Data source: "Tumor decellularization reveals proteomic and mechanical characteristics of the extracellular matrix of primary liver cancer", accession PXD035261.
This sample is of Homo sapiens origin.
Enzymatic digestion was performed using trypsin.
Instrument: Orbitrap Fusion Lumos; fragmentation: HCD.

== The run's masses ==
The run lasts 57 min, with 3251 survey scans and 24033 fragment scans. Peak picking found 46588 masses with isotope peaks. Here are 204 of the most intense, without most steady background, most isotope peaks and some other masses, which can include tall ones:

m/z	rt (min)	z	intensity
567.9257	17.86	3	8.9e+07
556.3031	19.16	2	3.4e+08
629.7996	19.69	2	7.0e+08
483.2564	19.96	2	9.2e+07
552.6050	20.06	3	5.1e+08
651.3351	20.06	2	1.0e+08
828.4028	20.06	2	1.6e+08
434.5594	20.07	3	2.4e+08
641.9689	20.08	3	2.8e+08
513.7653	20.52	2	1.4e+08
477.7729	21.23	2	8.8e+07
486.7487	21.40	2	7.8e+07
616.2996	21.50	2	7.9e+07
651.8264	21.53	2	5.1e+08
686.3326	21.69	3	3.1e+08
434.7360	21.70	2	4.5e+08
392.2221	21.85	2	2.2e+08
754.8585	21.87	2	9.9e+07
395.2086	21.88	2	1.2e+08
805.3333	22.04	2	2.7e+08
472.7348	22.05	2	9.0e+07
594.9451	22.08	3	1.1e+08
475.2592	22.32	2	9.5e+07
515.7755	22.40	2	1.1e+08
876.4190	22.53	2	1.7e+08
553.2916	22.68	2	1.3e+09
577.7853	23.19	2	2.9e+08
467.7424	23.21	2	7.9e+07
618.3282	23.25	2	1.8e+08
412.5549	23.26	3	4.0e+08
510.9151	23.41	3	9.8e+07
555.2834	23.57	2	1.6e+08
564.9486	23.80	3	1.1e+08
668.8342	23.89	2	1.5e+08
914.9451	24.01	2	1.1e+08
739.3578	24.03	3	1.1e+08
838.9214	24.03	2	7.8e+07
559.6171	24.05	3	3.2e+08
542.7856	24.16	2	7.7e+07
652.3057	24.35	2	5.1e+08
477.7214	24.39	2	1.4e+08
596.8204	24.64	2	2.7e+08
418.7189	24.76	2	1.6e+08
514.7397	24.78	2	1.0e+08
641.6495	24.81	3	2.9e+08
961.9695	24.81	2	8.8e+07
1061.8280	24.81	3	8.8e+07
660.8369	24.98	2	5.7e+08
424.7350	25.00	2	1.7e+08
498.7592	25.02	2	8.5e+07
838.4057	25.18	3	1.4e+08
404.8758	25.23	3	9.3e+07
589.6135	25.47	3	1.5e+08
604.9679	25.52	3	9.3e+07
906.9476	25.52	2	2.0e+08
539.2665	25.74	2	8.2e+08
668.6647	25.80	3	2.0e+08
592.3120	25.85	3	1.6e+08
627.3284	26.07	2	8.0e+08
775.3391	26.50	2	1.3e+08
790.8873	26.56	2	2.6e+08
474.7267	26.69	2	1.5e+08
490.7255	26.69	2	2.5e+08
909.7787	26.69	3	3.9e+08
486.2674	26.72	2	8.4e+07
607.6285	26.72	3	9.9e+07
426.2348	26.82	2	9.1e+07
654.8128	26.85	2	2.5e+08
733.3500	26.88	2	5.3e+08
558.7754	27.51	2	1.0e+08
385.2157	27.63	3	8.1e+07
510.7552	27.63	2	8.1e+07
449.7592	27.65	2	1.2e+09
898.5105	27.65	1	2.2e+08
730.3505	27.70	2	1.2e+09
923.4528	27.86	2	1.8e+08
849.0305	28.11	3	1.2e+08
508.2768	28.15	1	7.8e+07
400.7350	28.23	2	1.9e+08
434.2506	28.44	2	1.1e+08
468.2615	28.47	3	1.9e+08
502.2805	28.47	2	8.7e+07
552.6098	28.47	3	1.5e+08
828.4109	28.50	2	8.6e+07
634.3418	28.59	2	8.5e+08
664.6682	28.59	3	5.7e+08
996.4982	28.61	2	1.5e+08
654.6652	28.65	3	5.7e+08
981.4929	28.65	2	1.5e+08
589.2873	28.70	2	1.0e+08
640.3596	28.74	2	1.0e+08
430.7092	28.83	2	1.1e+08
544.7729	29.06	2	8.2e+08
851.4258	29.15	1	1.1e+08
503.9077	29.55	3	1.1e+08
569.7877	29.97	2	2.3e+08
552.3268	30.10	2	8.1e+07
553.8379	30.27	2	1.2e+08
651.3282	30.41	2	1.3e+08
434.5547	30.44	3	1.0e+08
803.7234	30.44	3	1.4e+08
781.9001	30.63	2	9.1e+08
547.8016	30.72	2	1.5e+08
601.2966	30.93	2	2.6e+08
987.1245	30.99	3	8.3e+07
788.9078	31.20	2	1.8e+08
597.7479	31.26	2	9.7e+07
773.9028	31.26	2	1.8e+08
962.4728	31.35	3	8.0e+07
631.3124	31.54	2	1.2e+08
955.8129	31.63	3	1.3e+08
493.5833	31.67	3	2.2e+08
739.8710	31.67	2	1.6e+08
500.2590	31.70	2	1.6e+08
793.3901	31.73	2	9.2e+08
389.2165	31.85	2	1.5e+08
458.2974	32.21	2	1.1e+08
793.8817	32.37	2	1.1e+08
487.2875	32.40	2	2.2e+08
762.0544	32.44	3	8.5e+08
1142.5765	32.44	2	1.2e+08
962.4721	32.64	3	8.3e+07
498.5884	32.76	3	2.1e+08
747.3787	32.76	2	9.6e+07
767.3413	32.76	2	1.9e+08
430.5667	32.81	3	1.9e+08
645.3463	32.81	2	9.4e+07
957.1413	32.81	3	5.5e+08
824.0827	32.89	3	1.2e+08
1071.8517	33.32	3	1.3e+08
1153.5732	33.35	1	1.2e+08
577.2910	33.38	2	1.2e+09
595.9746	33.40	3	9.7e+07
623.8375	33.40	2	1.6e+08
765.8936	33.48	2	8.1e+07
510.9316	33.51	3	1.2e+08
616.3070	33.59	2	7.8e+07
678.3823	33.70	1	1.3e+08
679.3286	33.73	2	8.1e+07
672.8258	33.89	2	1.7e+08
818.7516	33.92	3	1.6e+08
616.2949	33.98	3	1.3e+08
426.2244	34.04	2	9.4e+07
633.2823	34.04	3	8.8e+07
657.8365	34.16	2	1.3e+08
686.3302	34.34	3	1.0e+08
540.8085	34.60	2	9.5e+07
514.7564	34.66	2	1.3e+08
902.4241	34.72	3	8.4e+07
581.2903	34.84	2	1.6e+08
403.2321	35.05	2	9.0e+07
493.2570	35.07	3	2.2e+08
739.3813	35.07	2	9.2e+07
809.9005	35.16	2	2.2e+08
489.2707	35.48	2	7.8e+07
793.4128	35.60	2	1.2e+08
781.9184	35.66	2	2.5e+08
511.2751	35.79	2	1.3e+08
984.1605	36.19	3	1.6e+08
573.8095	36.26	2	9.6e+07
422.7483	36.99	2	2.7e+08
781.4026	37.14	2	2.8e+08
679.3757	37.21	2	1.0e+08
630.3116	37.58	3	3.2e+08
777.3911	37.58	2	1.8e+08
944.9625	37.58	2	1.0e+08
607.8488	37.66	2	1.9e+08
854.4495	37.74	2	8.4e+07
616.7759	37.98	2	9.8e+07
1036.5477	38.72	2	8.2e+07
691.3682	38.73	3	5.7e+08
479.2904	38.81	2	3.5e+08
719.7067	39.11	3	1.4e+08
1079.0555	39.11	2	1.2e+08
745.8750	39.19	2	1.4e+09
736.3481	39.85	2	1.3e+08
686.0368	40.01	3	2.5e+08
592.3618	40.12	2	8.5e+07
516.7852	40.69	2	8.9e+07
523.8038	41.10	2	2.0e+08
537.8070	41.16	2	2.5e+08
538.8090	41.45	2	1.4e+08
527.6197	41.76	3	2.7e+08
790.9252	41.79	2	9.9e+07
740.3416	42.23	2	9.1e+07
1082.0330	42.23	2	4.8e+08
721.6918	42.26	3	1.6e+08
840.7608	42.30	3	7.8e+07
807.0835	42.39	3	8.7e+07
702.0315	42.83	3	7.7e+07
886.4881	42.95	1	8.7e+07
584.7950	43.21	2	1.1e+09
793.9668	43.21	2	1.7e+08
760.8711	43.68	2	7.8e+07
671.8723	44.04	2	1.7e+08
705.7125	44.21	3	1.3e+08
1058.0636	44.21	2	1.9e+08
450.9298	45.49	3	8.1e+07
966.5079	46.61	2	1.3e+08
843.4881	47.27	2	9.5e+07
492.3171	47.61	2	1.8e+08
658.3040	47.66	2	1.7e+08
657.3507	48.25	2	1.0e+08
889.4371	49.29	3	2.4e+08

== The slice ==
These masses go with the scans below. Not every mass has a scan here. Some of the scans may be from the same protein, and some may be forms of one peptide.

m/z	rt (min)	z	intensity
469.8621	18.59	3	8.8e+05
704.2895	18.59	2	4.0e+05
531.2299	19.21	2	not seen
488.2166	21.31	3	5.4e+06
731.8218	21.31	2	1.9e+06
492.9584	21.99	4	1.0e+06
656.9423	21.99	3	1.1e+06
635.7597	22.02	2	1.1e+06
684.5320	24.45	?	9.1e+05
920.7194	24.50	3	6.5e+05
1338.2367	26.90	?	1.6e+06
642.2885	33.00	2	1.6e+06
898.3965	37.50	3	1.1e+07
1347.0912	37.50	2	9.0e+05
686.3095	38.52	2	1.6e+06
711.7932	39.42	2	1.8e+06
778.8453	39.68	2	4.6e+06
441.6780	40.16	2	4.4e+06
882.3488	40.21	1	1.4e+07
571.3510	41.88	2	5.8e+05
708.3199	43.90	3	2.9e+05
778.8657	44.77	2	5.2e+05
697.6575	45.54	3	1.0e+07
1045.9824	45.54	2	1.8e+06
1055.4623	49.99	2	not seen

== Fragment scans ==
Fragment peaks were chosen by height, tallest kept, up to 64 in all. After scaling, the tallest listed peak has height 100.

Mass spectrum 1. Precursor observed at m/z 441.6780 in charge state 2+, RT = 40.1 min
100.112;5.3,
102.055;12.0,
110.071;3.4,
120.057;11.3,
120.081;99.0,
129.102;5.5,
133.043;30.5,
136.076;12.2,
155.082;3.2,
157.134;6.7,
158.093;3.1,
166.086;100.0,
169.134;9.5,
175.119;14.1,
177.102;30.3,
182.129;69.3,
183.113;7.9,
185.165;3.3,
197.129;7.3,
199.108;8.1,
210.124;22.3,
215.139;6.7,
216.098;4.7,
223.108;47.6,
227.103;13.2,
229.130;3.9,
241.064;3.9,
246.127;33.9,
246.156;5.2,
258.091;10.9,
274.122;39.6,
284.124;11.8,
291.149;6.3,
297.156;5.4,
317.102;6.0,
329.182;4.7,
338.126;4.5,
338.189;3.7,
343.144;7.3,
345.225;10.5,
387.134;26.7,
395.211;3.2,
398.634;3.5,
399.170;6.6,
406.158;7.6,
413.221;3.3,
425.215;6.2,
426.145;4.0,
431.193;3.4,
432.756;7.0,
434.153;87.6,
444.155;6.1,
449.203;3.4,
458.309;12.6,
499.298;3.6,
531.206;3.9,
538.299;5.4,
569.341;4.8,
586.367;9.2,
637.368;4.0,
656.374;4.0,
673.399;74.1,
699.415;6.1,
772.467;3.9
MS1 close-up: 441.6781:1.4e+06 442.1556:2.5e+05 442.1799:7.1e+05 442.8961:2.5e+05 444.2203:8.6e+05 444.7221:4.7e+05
Candidate: C(cam)LC(cam)PEGF
Reliability: 90%
Could also be: none
Fragment annotation: E immonium = 102.055; F immonium = 120.081; a1 = 133.043; y1 = 166.086; internal-PE-CO = 199.108; y2 = 223.108; internal-PE = 227.103; a2 = 246.127; internal-C(cam)P = 258.091; b2 = 274.122; internal-PEG = 284.124; internal-C(cam)PE = 387.134; a3 = 406.158; y4-H2O = 431.193; b3 = 434.153; internal-C(cam)PEG = 444.155; y4 = 449.203; b4 = 531.206

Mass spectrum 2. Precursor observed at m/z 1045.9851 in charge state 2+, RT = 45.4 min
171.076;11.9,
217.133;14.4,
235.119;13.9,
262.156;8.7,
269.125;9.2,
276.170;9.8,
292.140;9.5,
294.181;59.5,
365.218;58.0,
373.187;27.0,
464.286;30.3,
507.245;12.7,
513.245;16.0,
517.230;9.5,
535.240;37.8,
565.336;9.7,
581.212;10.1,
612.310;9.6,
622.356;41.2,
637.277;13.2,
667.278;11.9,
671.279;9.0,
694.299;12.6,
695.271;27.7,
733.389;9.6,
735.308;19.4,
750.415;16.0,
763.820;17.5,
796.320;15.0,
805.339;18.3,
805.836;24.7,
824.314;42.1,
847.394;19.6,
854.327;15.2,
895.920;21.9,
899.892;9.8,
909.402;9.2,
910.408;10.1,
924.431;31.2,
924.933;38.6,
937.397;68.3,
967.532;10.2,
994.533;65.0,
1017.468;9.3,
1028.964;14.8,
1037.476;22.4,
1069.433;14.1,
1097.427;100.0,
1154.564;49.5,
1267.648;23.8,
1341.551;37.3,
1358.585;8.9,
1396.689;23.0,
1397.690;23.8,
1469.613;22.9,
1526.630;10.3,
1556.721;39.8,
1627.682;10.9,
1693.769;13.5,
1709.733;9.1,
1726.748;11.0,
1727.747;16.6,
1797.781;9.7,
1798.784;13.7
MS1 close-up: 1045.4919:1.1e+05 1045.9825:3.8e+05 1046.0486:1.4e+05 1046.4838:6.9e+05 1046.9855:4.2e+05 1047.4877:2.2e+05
Candidate: GWGPHC(cam)EIC(cam)PFQGTVAFK
Reliability: 99%
Could also be: none
Fragment annotation: internal-PH = 235.119; y2-H2O = 276.170; internal-GPH = 292.140; y2 = 294.181; y3 = 365.218; internal-PFQ = 373.187; y4 = 464.286; a5 = 507.245; b5-H2O = 517.230; b5 = 535.240; y5 = 565.336; y6 = 622.356; internal-PHC(cam)EI = 637.277; a6 = 667.278; b11++ = 671.279; b6 = 695.271; y7-NH3 = 733.389; b12++ = 735.308; y7 = 750.415; b13++ = 763.820; a7 = 796.320; b14-H2O++ = 805.339; b14-NH3++ = 805.836; b7 = 824.314; y14++ = 847.394; y15++ = 895.920; a8 = 909.402; a8 isotope = 910.408; y16++ = 924.431; y16++ isotope = 924.933; b8 = 937.397; y9 = 994.533; y17++ = 1017.468; parent-NH3++ = 1037.476; a9 = 1069.433; b9 = 1097.427; y10 = 1154.564; y11 = 1267.648; b11 = 1341.551; y12 = 1396.689; y12 isotope = 1397.690; b12 = 1469.613; b13 = 1526.630; y13 = 1556.721; b14 = 1627.682; y14 = 1693.769; b15-NH3 = 1709.733; b15 = 1726.748; b15 isotope = 1727.747; b16 = 1797.781; b16 isotope = 1798.784

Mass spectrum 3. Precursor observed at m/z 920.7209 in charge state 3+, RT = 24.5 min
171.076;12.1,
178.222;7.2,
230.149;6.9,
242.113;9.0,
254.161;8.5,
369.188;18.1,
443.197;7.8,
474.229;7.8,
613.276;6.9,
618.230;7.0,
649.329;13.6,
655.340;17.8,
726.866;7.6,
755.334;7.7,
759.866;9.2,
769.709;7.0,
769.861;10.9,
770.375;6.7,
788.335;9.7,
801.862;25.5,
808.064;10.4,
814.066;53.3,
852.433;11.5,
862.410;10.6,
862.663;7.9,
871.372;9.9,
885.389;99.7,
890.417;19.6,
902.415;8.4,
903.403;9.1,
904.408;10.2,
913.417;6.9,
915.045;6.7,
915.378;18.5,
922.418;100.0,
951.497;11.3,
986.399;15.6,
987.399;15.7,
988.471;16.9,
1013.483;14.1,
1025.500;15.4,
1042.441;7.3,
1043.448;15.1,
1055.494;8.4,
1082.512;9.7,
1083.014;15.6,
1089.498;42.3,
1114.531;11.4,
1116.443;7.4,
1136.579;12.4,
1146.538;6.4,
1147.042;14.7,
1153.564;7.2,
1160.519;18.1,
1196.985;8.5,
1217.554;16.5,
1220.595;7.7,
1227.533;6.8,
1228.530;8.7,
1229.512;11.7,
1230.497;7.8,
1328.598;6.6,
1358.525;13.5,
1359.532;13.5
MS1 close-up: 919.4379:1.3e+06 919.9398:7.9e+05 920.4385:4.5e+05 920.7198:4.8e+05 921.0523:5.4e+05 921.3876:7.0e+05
Candidate: RPDGEGC(cam)VDENEC(cam)QTKPGIC(cam)EN(-nh3)GR
Reliability: 35%
Could also be: none
Fragment annotation: b2 = 254.161; b3 = 369.188; y8++ = 443.197; y5 = 618.230; y7 = 788.335; b8 = 871.372; y8 = 885.389; parent-NH3+++ = 915.045; parent-NH3+++ isotope = 915.378; b9 = 986.399; b9 isotope = 987.399; y9 = 1013.483; y10 = 1114.531; b12 = 1358.525; b12 isotope = 1359.532

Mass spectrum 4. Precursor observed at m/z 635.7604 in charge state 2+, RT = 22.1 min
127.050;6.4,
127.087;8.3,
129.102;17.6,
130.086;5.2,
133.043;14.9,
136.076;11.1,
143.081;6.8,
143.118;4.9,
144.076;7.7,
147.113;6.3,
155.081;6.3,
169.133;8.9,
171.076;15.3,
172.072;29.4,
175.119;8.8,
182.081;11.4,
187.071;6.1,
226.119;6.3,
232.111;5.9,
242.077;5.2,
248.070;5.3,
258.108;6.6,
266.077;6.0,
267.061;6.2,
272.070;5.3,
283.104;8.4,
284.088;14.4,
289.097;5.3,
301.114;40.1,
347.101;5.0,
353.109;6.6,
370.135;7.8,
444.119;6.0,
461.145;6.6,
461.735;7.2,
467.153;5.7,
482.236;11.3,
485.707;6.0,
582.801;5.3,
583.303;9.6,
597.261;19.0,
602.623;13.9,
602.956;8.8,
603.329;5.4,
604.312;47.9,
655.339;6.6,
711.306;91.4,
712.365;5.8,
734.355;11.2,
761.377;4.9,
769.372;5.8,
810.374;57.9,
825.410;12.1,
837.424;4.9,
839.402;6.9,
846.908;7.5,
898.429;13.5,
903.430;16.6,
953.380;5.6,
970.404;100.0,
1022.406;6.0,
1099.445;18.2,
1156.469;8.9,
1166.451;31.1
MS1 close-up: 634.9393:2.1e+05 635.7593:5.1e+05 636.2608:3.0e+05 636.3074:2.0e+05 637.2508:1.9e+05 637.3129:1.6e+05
Candidate: NGEC(cam)VNDRGSY
Reliability: 99%
Could also be: none
Fragment annotation: C(cam) immonium = 133.043; Y immonium = 136.076; a2 = 144.076; b2 = 172.072; y1 = 182.081; internal-GE = 187.071; b3-H2O = 283.104; b3-NH3 = 284.088; b3 = 301.114; internal-GEC(cam) = 347.101; b4-NH3 = 444.119; b4 = 461.145; y4 = 482.236; y8++ = 485.707; y5 = 597.261; y6 = 711.306; y7 = 810.374; y8-NH3 = 953.380; y8 = 970.404; y9 = 1099.445; y10 = 1156.469

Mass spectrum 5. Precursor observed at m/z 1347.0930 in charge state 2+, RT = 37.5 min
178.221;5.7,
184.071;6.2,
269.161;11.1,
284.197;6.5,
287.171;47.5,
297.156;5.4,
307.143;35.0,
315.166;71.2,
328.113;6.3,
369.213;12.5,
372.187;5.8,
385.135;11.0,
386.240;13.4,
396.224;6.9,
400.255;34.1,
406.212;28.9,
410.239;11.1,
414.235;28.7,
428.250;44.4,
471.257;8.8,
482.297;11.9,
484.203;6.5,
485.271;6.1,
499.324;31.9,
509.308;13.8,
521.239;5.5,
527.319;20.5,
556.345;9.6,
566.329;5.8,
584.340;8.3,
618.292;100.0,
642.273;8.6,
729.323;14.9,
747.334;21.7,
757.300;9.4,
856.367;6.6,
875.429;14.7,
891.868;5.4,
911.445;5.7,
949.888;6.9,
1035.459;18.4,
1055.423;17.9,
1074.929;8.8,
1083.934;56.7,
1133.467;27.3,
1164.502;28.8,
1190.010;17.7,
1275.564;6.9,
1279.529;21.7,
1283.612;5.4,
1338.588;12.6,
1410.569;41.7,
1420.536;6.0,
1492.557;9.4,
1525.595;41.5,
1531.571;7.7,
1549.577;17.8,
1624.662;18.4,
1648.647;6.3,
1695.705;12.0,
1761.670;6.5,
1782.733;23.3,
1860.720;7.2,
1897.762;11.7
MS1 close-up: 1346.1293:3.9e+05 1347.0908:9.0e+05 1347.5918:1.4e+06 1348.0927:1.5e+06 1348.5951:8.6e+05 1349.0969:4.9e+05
Candidate: GSGIIVGPDDSAVDMDEC(cam)KEPDVC(cam)K
Reliability: 99%
Could also be: none
Fragment annotation: b3-H2O = 184.071; internal-GII = 284.197; a4 = 287.171; b4-H2O = 297.156; y2 = 307.143; b4 = 315.166; internal-PDD = 328.113; internal-GPDD = 385.135; a5 = 400.255; y3 = 406.212; b5-H2O = 410.239; b5 = 428.250; a6 = 499.324; b6-H2O = 509.308; y4 = 521.239; b6 = 527.319; a7 = 556.345; b7-H2O = 566.329; b7 = 584.340; y5 = 618.292; y6-H2O = 729.323; y6 = 747.334; y7 = 875.429; y15++ = 891.868; b10 = 911.445; y8 = 1035.459; y18++ = 1055.423; y19-H2O++ = 1074.929; y19++ = 1083.934; y20++ = 1133.467; y9 = 1164.502; y21++ = 1190.010; y10 = 1279.529; b14 = 1283.612; parent-NH3++ = 1338.588; y11 = 1410.569; y12 = 1525.595; y13 = 1624.662; y14 = 1695.705; y15 = 1782.733; y16 = 1897.762

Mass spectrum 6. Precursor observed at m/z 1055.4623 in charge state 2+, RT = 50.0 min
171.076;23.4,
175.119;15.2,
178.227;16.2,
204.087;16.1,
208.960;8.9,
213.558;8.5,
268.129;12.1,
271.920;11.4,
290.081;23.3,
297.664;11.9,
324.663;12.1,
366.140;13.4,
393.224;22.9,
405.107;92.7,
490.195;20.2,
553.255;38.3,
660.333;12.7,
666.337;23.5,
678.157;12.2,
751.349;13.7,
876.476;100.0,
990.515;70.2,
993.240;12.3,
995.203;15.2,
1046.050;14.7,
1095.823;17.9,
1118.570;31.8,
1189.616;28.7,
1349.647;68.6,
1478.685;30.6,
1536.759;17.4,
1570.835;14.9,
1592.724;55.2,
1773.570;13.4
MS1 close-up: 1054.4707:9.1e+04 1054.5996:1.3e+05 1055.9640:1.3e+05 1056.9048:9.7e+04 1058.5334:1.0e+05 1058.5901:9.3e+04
Candidate: C(cam)EDINEC(cam)AQNPLLC(cam)AFR
Reliability: 99%
Could also be: none
Fragment annotation: y1 = 175.119; b2 = 290.081; y3 = 393.224; b3 = 405.107; y4 = 553.255; y5 = 666.337; y7 = 876.476; y8 = 990.515; y9 = 1118.570; y10 = 1189.616; y11 = 1349.647; y12 = 1478.685; y13 = 1592.724

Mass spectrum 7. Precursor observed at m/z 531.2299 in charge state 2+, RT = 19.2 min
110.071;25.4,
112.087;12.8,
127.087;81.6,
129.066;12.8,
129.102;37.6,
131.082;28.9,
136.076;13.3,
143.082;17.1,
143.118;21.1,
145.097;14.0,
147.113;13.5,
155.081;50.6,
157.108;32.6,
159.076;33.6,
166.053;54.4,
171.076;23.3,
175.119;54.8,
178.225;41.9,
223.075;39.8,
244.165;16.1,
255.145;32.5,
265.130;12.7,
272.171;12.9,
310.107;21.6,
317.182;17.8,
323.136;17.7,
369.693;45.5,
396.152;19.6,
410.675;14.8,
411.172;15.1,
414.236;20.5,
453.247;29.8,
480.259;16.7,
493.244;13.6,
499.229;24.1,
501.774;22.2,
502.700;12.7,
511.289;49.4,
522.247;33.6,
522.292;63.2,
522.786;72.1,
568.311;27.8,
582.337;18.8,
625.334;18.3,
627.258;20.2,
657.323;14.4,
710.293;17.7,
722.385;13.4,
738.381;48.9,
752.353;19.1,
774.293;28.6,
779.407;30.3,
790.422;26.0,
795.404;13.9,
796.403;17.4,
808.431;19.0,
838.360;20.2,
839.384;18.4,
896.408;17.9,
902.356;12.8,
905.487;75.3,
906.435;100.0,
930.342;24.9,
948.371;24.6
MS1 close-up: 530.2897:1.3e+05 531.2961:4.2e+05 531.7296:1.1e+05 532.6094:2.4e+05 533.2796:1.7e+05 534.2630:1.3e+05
Candidate: IGQGHC(cam)VSGM(ox)
Reliability: 65%
Could also be: none
Fragment annotation: H immonium = 110.071; a2 = 143.118; y2-CH4SO = 159.076; y1 = 166.053; y2 = 223.075; y3 = 310.107; parent-CH4SO++ = 499.229; b7 = 752.353; b8 = 839.384; b9 = 896.408; y9 = 948.371

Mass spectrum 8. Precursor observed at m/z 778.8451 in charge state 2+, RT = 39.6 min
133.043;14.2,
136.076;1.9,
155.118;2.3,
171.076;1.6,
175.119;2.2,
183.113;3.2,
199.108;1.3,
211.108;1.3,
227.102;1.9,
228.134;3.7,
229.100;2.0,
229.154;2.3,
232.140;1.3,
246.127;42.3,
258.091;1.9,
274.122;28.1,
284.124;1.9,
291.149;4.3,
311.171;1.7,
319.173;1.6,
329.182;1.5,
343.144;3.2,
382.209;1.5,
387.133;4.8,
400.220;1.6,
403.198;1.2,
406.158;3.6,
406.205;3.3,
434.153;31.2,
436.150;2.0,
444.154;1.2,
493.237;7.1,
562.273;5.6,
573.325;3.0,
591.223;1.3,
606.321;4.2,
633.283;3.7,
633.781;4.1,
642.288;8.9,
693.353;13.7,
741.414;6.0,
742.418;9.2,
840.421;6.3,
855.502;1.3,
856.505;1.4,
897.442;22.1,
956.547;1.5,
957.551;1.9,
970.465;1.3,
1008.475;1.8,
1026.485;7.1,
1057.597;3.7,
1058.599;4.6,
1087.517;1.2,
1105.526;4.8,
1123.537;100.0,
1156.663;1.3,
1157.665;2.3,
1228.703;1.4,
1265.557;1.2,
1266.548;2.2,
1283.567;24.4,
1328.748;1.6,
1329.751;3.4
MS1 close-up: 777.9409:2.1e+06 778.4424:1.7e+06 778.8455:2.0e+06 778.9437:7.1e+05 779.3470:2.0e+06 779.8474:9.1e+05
Relative to scan 1, the neutral mass is about 674.33 Da heavier. The peaks in common include scan 1's b2 and b3. Shifted by that mass: that scan's y1 to 840.421 (y8 here), y2 to 897.442 (y9 here), y4 to 1123.537 (y11 here).
Candidate: C(cam)LC(cam)PEGFSLSSSGR
Reliability: 99%
Could also be: none
Fragment annotation: a1 = 133.043; y1 = 175.119; internal-PE-CO = 199.108; internal-PE = 227.102; y2 = 232.140; a2 = 246.127; internal-C(cam)P = 258.091; b2 = 274.122; internal-PEG = 284.124; y3 = 319.173; internal-C(cam)PE = 387.133; a3 = 406.158; y4 = 406.205; b3 = 434.153; internal-C(cam)PEG = 444.154; y5 = 493.237; y11++ = 562.273; y6 = 606.321; y12-H2O++ = 633.283; y12-NH3++ = 633.781; y12++ = 642.288; y7 = 693.353; y8 = 840.421; y9 = 897.442; y10-H2O = 1008.475; y10 = 1026.485; y11-H2O = 1105.526; y11 = 1123.537; y12-H2O = 1265.557; y12-NH3 = 1266.548; y12 = 1283.567

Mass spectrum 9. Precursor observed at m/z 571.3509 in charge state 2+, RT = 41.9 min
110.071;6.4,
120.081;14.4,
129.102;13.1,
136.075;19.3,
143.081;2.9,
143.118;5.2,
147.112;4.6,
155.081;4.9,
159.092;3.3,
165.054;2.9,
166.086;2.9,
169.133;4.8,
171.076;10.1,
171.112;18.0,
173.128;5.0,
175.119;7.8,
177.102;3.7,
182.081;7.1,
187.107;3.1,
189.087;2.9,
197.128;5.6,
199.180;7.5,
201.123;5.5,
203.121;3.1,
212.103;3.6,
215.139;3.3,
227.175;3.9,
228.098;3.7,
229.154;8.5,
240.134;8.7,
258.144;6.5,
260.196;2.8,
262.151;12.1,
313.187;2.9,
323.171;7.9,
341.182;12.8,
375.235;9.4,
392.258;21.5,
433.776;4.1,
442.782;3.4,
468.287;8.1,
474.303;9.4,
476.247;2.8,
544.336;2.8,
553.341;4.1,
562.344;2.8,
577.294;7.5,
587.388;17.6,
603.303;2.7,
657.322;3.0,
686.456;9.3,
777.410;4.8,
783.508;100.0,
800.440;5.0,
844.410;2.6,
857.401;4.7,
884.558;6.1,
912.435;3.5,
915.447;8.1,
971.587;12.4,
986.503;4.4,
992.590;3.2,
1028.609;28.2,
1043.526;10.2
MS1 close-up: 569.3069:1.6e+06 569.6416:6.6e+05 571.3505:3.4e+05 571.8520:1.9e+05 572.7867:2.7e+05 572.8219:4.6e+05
Candidate: IGSTPVLVLSR
Reliability: 99%
Could also be: none
Fragment annotation: a2 = 143.118; internal-PV-CO = 169.133; internal-ST-H2O = 171.076; b2 = 171.112; internal-LS-CO = 173.128; y1 = 175.119; internal-ST = 189.087; internal-PV = 197.128; internal-LS = 201.123; b3-H2O = 240.134; b3 = 258.144; y2 = 262.151; b4-H2O = 341.182; y3 = 375.235; y7++ = 392.258; y8-H2O++ = 433.776; y8++ = 442.782; y4 = 474.303; parent-H2O++ = 562.344; y5 = 587.388; y6 = 686.456; y7 = 783.508; y8 = 884.558; y9 = 971.587; y10 = 1028.609

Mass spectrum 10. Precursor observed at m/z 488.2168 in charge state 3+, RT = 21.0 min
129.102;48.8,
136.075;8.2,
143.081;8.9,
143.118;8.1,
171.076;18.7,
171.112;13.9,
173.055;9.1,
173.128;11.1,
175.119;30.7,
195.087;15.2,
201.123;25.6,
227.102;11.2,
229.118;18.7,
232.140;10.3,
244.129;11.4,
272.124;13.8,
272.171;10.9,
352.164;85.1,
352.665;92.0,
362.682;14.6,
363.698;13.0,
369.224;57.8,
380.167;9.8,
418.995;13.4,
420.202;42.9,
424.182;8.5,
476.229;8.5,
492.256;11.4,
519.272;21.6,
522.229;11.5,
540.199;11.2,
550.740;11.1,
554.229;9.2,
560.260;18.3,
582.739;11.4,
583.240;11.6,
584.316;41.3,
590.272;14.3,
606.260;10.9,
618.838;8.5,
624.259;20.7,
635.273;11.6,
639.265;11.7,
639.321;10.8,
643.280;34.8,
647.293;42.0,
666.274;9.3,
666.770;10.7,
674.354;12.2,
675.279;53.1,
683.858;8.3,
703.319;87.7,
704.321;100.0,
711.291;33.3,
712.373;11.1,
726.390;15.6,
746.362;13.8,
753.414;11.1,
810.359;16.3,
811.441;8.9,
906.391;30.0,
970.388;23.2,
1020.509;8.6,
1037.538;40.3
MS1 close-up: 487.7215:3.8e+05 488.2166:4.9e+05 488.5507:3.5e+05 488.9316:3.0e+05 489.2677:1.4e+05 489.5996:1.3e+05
Candidate: IGQGHC(cam)VSGM(ox)GMGR
Reliability: 98%
Could also be: none
Fragment annotation: a2 = 143.118; b2 = 171.112; y1 = 175.119; y2 = 232.140; internal-VSG = 244.129; internal-GQGH = 380.167; y4 = 420.202; b5-NH3 = 476.229; b10++ = 522.229; y11-CH4SO++ = 550.740; y10++ = 554.229; y6-CH4SO = 560.260; y11++ = 582.739; y11++ isotope = 583.240; y6 = 624.259; b6-H2O = 635.273; y13-CH4SO++ = 643.280; y7-CH4SO = 647.293; y13-H2O++ = 666.274; y13-NH3++ = 666.770; y13++ = 675.279; y7 = 711.291; y8-CH4SO = 746.362; y8 = 810.359; y9-CH4SO = 906.391; y9 = 970.388
Probable co-eluting peptide: VEAKPEVQSQPPR (3+), giving b2 = 229.118; y2 = 272.171; y3 = 369.224; y5 = 584.316; y6 = 712.373; b7 = 753.414; y7 = 811.441; y9 = 1037.538

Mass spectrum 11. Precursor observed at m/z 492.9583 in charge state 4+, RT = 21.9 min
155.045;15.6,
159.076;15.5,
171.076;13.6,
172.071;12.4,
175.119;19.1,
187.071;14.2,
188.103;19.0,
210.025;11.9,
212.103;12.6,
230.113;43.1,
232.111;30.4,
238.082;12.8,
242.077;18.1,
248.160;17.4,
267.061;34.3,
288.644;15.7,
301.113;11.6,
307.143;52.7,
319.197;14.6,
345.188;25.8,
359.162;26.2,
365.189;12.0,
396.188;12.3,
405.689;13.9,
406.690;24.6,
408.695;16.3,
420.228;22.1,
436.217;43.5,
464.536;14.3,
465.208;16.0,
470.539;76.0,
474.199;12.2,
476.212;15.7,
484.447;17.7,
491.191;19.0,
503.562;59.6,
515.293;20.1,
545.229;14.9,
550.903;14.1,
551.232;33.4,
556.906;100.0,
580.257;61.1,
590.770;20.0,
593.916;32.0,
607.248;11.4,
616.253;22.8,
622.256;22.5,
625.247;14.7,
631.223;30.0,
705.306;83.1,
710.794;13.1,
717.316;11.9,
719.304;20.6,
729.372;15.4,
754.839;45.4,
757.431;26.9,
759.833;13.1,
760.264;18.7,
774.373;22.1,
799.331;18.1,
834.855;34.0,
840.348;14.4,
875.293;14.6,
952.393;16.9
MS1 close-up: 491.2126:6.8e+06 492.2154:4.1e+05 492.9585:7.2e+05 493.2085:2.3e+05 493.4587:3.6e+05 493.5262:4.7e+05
Compared with scan 4, the neutral mass is about 698.30 Da heavier. The two peak together, so the shorter may have broken off the longer in the ion source. Recurring here: that scan's b2 and b3. Shifted by that mass, divided by the ion's charge: scan 4's y8++ to 834.855 (y13++ here).
Candidate: NGEC(cam)VNDRGSYHC(cam)IC(cam)K
Reliability: 99%
Could also be: none
Fragment annotation: b2-NH3 = 155.045; internal-GE-CO = 159.076; b2 = 172.071; internal-GE = 187.071; b3 = 301.113; y2 = 307.143; y5++ = 359.162; y3 = 420.228; y11+++ = 470.539; y12+++ = 503.562; y13+++ = 556.906; y4 = 580.257; y9++ = 590.770; y11++ = 705.306; y5 = 717.316; y12++ = 754.839; y13++ = 834.855

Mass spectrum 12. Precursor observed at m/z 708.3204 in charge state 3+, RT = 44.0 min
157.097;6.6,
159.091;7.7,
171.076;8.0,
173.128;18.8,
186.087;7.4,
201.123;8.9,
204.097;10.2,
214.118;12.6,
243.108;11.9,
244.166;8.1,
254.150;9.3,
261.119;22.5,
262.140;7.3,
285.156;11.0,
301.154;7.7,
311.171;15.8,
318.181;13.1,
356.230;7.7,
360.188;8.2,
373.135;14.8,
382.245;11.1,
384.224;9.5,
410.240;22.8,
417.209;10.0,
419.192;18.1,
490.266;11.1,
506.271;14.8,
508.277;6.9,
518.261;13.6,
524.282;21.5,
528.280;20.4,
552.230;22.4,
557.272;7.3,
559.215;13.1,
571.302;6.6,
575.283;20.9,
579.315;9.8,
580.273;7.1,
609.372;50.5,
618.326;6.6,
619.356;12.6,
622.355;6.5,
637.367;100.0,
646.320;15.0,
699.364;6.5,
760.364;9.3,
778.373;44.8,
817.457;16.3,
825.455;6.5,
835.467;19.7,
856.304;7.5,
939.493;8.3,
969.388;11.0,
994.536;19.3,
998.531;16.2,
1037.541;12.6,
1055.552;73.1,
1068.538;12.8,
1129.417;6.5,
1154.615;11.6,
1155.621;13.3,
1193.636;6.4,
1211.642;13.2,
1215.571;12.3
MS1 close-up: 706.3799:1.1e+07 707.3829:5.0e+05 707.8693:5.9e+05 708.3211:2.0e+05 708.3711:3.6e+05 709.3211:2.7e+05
Candidate: GW(diox)GPHC(cam)EIC(cam)PFQGTVAFK
Reliability: 35%
Could also be: none
Fragment annotation: W immonium = 159.091; y6 = 622.355; b7 = 856.304; b8 = 969.388; y9 = 994.536; b9 = 1129.417

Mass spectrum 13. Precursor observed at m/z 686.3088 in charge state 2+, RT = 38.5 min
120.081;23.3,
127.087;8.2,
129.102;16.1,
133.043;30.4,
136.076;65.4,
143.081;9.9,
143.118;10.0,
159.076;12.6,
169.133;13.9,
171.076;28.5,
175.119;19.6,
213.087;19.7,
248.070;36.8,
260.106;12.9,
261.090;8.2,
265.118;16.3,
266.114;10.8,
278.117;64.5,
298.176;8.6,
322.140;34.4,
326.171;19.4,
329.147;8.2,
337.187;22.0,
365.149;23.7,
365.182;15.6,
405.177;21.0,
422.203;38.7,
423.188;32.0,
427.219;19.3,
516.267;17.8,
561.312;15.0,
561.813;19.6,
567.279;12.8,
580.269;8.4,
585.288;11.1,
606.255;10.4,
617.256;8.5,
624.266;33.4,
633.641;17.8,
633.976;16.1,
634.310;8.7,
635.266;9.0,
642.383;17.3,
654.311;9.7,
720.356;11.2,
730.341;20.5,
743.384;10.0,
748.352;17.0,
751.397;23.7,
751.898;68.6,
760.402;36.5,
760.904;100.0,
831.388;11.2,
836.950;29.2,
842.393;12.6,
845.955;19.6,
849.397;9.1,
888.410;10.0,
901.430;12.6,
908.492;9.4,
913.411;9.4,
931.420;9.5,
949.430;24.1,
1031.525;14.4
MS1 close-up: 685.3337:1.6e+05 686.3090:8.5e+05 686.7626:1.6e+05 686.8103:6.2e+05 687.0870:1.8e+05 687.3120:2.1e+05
Candidate: TGYTPDITGTSC(cam)V
Reliability: 99%
Could also be: none
Fragment annotation: C(cam) immonium = 133.043; Y immonium = 136.076; b2 = 159.076; y2-H2O = 260.106; y2 = 278.117; b3 = 322.140; internal-PDI = 326.171; y3 = 365.149; b4-H2O = 405.177; b4 = 423.188; internal-TPDI = 427.219; internal-PDITGT = 585.288; y6-H2O = 606.255; b6-H2O = 617.256; y6 = 624.266; b6 = 635.266; a7 = 720.356; b7-H2O = 730.341; b7 = 748.352; b8-H2O = 831.388; b8 = 849.397; b9-H2O = 888.410; y9-H2O = 931.420; y9 = 949.430

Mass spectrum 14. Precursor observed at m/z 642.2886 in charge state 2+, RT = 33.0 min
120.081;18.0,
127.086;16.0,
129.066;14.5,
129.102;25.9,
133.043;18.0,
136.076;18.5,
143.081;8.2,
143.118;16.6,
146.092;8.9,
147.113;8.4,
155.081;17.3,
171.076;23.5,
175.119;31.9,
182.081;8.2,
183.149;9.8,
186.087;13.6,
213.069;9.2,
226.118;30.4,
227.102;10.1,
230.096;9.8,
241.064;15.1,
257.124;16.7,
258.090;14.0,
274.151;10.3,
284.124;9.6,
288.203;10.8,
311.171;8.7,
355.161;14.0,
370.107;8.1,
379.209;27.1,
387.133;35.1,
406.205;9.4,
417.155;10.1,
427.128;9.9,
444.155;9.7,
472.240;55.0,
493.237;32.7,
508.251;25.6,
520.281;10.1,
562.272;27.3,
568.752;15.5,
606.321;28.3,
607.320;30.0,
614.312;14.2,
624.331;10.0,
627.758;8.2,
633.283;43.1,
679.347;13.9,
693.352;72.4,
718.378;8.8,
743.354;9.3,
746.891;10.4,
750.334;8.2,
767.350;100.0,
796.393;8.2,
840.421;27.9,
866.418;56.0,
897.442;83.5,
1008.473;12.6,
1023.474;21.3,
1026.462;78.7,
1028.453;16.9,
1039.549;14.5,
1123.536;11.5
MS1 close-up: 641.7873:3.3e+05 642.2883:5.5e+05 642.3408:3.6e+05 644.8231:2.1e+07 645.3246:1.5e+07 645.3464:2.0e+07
Against scan 8, this peptide measures about 273.11 Da lighter. Recurring here: that scan's y4, y5, y6, y7, y8, y9, y11 and y11++.
Candidate: C(cam)PEGFSLSSSGR
Reliability: 99%
Could also be: none
Fragment annotation: F immonium = 120.081; a1 = 133.043; y1 = 175.119; a2 = 230.096; b2 = 258.090; internal-PEG = 284.124; b3 = 387.133; y4 = 406.205; b4 = 444.155; y5 = 493.237; y11++ = 562.272; y6 = 606.321; parent-H2O++ = 633.283; y7 = 693.352; y8 = 840.421; y9 = 897.442; y10-H2O = 1008.473; y11 = 1123.536

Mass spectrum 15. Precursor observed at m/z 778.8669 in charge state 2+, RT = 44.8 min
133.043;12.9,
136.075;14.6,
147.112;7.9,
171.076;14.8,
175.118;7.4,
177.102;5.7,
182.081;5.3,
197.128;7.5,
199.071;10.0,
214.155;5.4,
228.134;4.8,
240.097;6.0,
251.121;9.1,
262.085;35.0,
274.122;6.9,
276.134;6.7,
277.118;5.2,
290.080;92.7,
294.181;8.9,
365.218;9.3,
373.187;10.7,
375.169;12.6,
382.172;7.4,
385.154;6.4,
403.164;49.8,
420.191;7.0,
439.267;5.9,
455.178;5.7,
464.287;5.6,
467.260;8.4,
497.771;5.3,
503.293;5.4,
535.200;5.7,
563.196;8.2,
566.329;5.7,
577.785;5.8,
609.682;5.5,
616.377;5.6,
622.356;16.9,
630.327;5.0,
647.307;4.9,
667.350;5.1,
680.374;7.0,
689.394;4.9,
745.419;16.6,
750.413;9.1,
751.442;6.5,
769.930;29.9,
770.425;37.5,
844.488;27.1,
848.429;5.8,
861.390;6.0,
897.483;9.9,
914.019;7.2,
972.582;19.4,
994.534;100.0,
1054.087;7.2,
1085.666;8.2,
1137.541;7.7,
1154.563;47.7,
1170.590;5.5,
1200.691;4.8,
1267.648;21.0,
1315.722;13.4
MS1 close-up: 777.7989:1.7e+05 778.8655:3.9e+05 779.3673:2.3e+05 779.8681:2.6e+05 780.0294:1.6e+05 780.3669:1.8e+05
Relative to scan 2, this peptide measures about 534.24 Da lighter. Recurring here: that scan's y2, y3, y4, y6, y7, y9, y10 and y11. Moved by the same mass: that scan's b7 to 290.080 (b2 here), b8 to 403.164 (b3 here), b9 to 563.196 (b4 here).
Candidate: C(cam)EIC(cam)PFQGTVAFK
Reliability: 99%
Could also be: none
Fragment annotation: a1 = 133.043; y1 = 147.112; a2 = 262.085; internal-IC(cam) = 274.122; internal-FQ = 276.134; b2 = 290.080; y2 = 294.181; y3 = 365.218; internal-PFQ = 373.187; a3 = 375.169; b3-H2O = 385.154; b3 = 403.164; y4 = 464.287; y9++ = 497.771; a4 = 535.200; b4 = 563.196; y10++ = 577.785; y6 = 622.356; internal-PFQGTV = 630.327; y7 = 750.413; y8 = 897.483; y9 = 994.534; y10-NH3 = 1137.541; y10 = 1154.563; y11 = 1267.648

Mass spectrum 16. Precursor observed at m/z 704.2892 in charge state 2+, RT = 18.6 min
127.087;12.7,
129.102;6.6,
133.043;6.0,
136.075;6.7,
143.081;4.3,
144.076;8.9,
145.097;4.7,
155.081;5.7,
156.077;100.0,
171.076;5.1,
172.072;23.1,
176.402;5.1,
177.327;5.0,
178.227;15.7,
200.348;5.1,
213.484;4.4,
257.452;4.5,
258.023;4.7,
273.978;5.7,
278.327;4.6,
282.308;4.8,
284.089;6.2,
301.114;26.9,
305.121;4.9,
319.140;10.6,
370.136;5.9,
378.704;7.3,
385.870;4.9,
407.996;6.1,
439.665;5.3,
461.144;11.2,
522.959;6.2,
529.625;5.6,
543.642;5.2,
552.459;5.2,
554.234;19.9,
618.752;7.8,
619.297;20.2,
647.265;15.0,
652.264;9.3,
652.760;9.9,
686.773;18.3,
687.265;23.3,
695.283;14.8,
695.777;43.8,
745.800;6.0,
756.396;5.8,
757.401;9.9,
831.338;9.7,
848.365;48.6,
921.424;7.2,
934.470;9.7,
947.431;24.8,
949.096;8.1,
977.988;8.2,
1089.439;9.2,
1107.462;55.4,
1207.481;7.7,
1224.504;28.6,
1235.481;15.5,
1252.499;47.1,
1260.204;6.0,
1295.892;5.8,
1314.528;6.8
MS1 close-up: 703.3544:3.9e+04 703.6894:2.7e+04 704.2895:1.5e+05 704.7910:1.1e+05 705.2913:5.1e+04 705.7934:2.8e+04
Relative to scan 4, the neutral mass is about 137.06 Da heavier. The peaks in common include scan 4's b2, b3 and b4. Moved by the same mass: scan 4's y1 to 319.140 (y2 here), y4 to 619.297 (y5 here), y6 to 848.365 (y7 here), y7 to 947.431 (y8 here), y8 to 1107.462 (y9 here).
Candidate: NGEC(cam)VNDRGSYH
Reliability: 99%
Could also be: none
Fragment annotation: C(cam) immonium = 133.043; Y immonium = 136.075; a2 = 144.076; y1 = 156.077; b2 = 172.072; b3-NH3 = 284.089; b3 = 301.114; y2 = 319.140; b4 = 461.144; y9++ = 554.234; y10++ = 618.752; y5 = 619.297; y11++ = 647.265; parent-H2O++ = 695.283; parent-NH3++ = 695.777; y7-NH3 = 831.338; y7 = 848.365; y8 = 947.431; b10 = 1089.439; y9 = 1107.462; a11 = 1224.504; b11-NH3 = 1235.481; b11 = 1252.499

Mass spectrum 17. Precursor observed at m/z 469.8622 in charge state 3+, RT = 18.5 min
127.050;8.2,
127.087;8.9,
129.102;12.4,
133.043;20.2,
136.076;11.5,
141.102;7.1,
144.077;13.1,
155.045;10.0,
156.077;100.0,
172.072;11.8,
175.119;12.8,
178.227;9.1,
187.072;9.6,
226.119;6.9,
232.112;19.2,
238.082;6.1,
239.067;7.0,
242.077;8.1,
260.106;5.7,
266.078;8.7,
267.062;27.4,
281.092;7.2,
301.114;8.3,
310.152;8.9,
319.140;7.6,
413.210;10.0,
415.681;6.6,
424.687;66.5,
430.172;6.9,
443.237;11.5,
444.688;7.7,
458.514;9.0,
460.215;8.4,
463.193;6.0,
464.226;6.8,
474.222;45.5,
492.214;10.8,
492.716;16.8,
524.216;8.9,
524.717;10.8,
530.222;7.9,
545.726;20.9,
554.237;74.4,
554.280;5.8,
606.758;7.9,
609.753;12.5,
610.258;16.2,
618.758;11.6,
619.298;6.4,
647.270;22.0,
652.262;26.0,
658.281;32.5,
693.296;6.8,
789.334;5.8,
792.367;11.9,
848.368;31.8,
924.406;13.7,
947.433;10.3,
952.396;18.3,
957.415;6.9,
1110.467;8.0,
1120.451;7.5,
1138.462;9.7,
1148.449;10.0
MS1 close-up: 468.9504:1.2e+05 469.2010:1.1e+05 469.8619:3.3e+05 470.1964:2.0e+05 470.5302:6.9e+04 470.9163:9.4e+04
The same neutral mass as scan 16, in a different charge state and at about the same time. Recurring here: that scan's y1, y2, y5, y7, y8, y9++, y10++ and y11++.
Candidate: NGEC(cam)VNDRGSYH
Reliability: 99%
Could also be: none
Fragment annotation: C(cam) immonium = 133.043; Y immonium = 136.076; a2 = 144.077; b2-NH3 = 155.045; y1 = 156.077; b2 = 172.072; internal-GE = 187.072; internal-C(cam)V-CO = 232.112; internal-C(cam)V = 260.106; b3 = 301.114; y5++ = 310.152; y2 = 319.140; y7-H2O++ = 415.681; y7++ = 424.687; y4 = 463.193; internal-RGSY = 464.226; y8++ = 474.222; y9-NH3++ = 545.726; y9++ = 554.237; y10-H2O++ = 609.753; y10-H2O++ isotope = 610.258; y10++ = 618.758; y5 = 619.298; y11++ = 647.270; y7 = 848.368; y8 = 947.433

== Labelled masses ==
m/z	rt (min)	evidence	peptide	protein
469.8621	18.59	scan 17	NGEC(cam)VNDRGSYH	FBN1
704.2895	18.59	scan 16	NGEC(cam)VNDRGSYH	FBN1
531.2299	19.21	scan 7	IGQGHC(cam)VSGM(ox) (uncertain)	FBN1, if the peptide is right
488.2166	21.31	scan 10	IGQGHC(cam)VSGM(ox)GMGR	FBN1
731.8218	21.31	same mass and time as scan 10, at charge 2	IGQGHC(cam)VSGM(ox)GMGR	FBN1
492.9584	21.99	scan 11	NGEC(cam)VNDRGSYHC(cam)IC(cam)K	FBN1
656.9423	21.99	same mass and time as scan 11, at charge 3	NGEC(cam)VNDRGSYHC(cam)IC(cam)K	FBN1
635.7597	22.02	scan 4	NGEC(cam)VNDRGSY	FBN1
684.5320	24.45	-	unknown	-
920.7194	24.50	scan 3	RPDGEGC(cam)VDENEC(cam)QTKPGIC(cam)EN(-nh3)GR (only a guess)	FBN1, if the peptide is right
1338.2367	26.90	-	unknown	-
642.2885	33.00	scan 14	C(cam)PEGFSLSSSGR	FBN1
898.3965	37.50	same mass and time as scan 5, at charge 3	GSGIIVGPDDSAVDMDEC(cam)KEPDVC(cam)K	FBN1
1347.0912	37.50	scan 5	GSGIIVGPDDSAVDMDEC(cam)KEPDVC(cam)K	FBN1
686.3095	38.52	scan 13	TGYTPDITGTSC(cam)V	FBN1
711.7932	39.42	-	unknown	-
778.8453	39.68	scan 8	C(cam)LC(cam)PEGFSLSSSGR	FBN1
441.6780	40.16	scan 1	C(cam)LC(cam)PEGF	FBN1 (or a close relative)
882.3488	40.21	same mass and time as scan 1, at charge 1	C(cam)LC(cam)PEGF	FBN1 (or a close relative)
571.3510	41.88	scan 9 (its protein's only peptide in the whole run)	IGSTPVLVLSR	CYP1A2 (rests on one peptide)
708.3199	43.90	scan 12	GW(diox)GPHC(cam)EIC(cam)PFQGTVAFK (only a guess)	FBN1, if the peptide is right
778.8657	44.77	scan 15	C(cam)EIC(cam)PFQGTVAFK	FBN1
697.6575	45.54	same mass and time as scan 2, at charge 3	GWGPHC(cam)EIC(cam)PFQGTVAFK	FBN1
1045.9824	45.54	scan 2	GWGPHC(cam)EIC(cam)PFQGTVAFK	FBN1
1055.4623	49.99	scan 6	C(cam)EDINEC(cam)AQNPLLC(cam)AFR	FBN1 (or a close relative)

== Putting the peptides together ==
- Scans 1, 2, 4, 5, 6, 8, 10, 11, 13, 14, 15, 16 and 17: 12 peptides of Fibrillin-1 (FBN1, P35555). These scans cover residues 2038-2051, 2114-2138, 2204-2220, 2370-2387, 2415-2443 and 2681-2694 of its 2871 residues. 2 of the peptides could also come from a close relative. Scans 3, 7 and 12 may belong here too.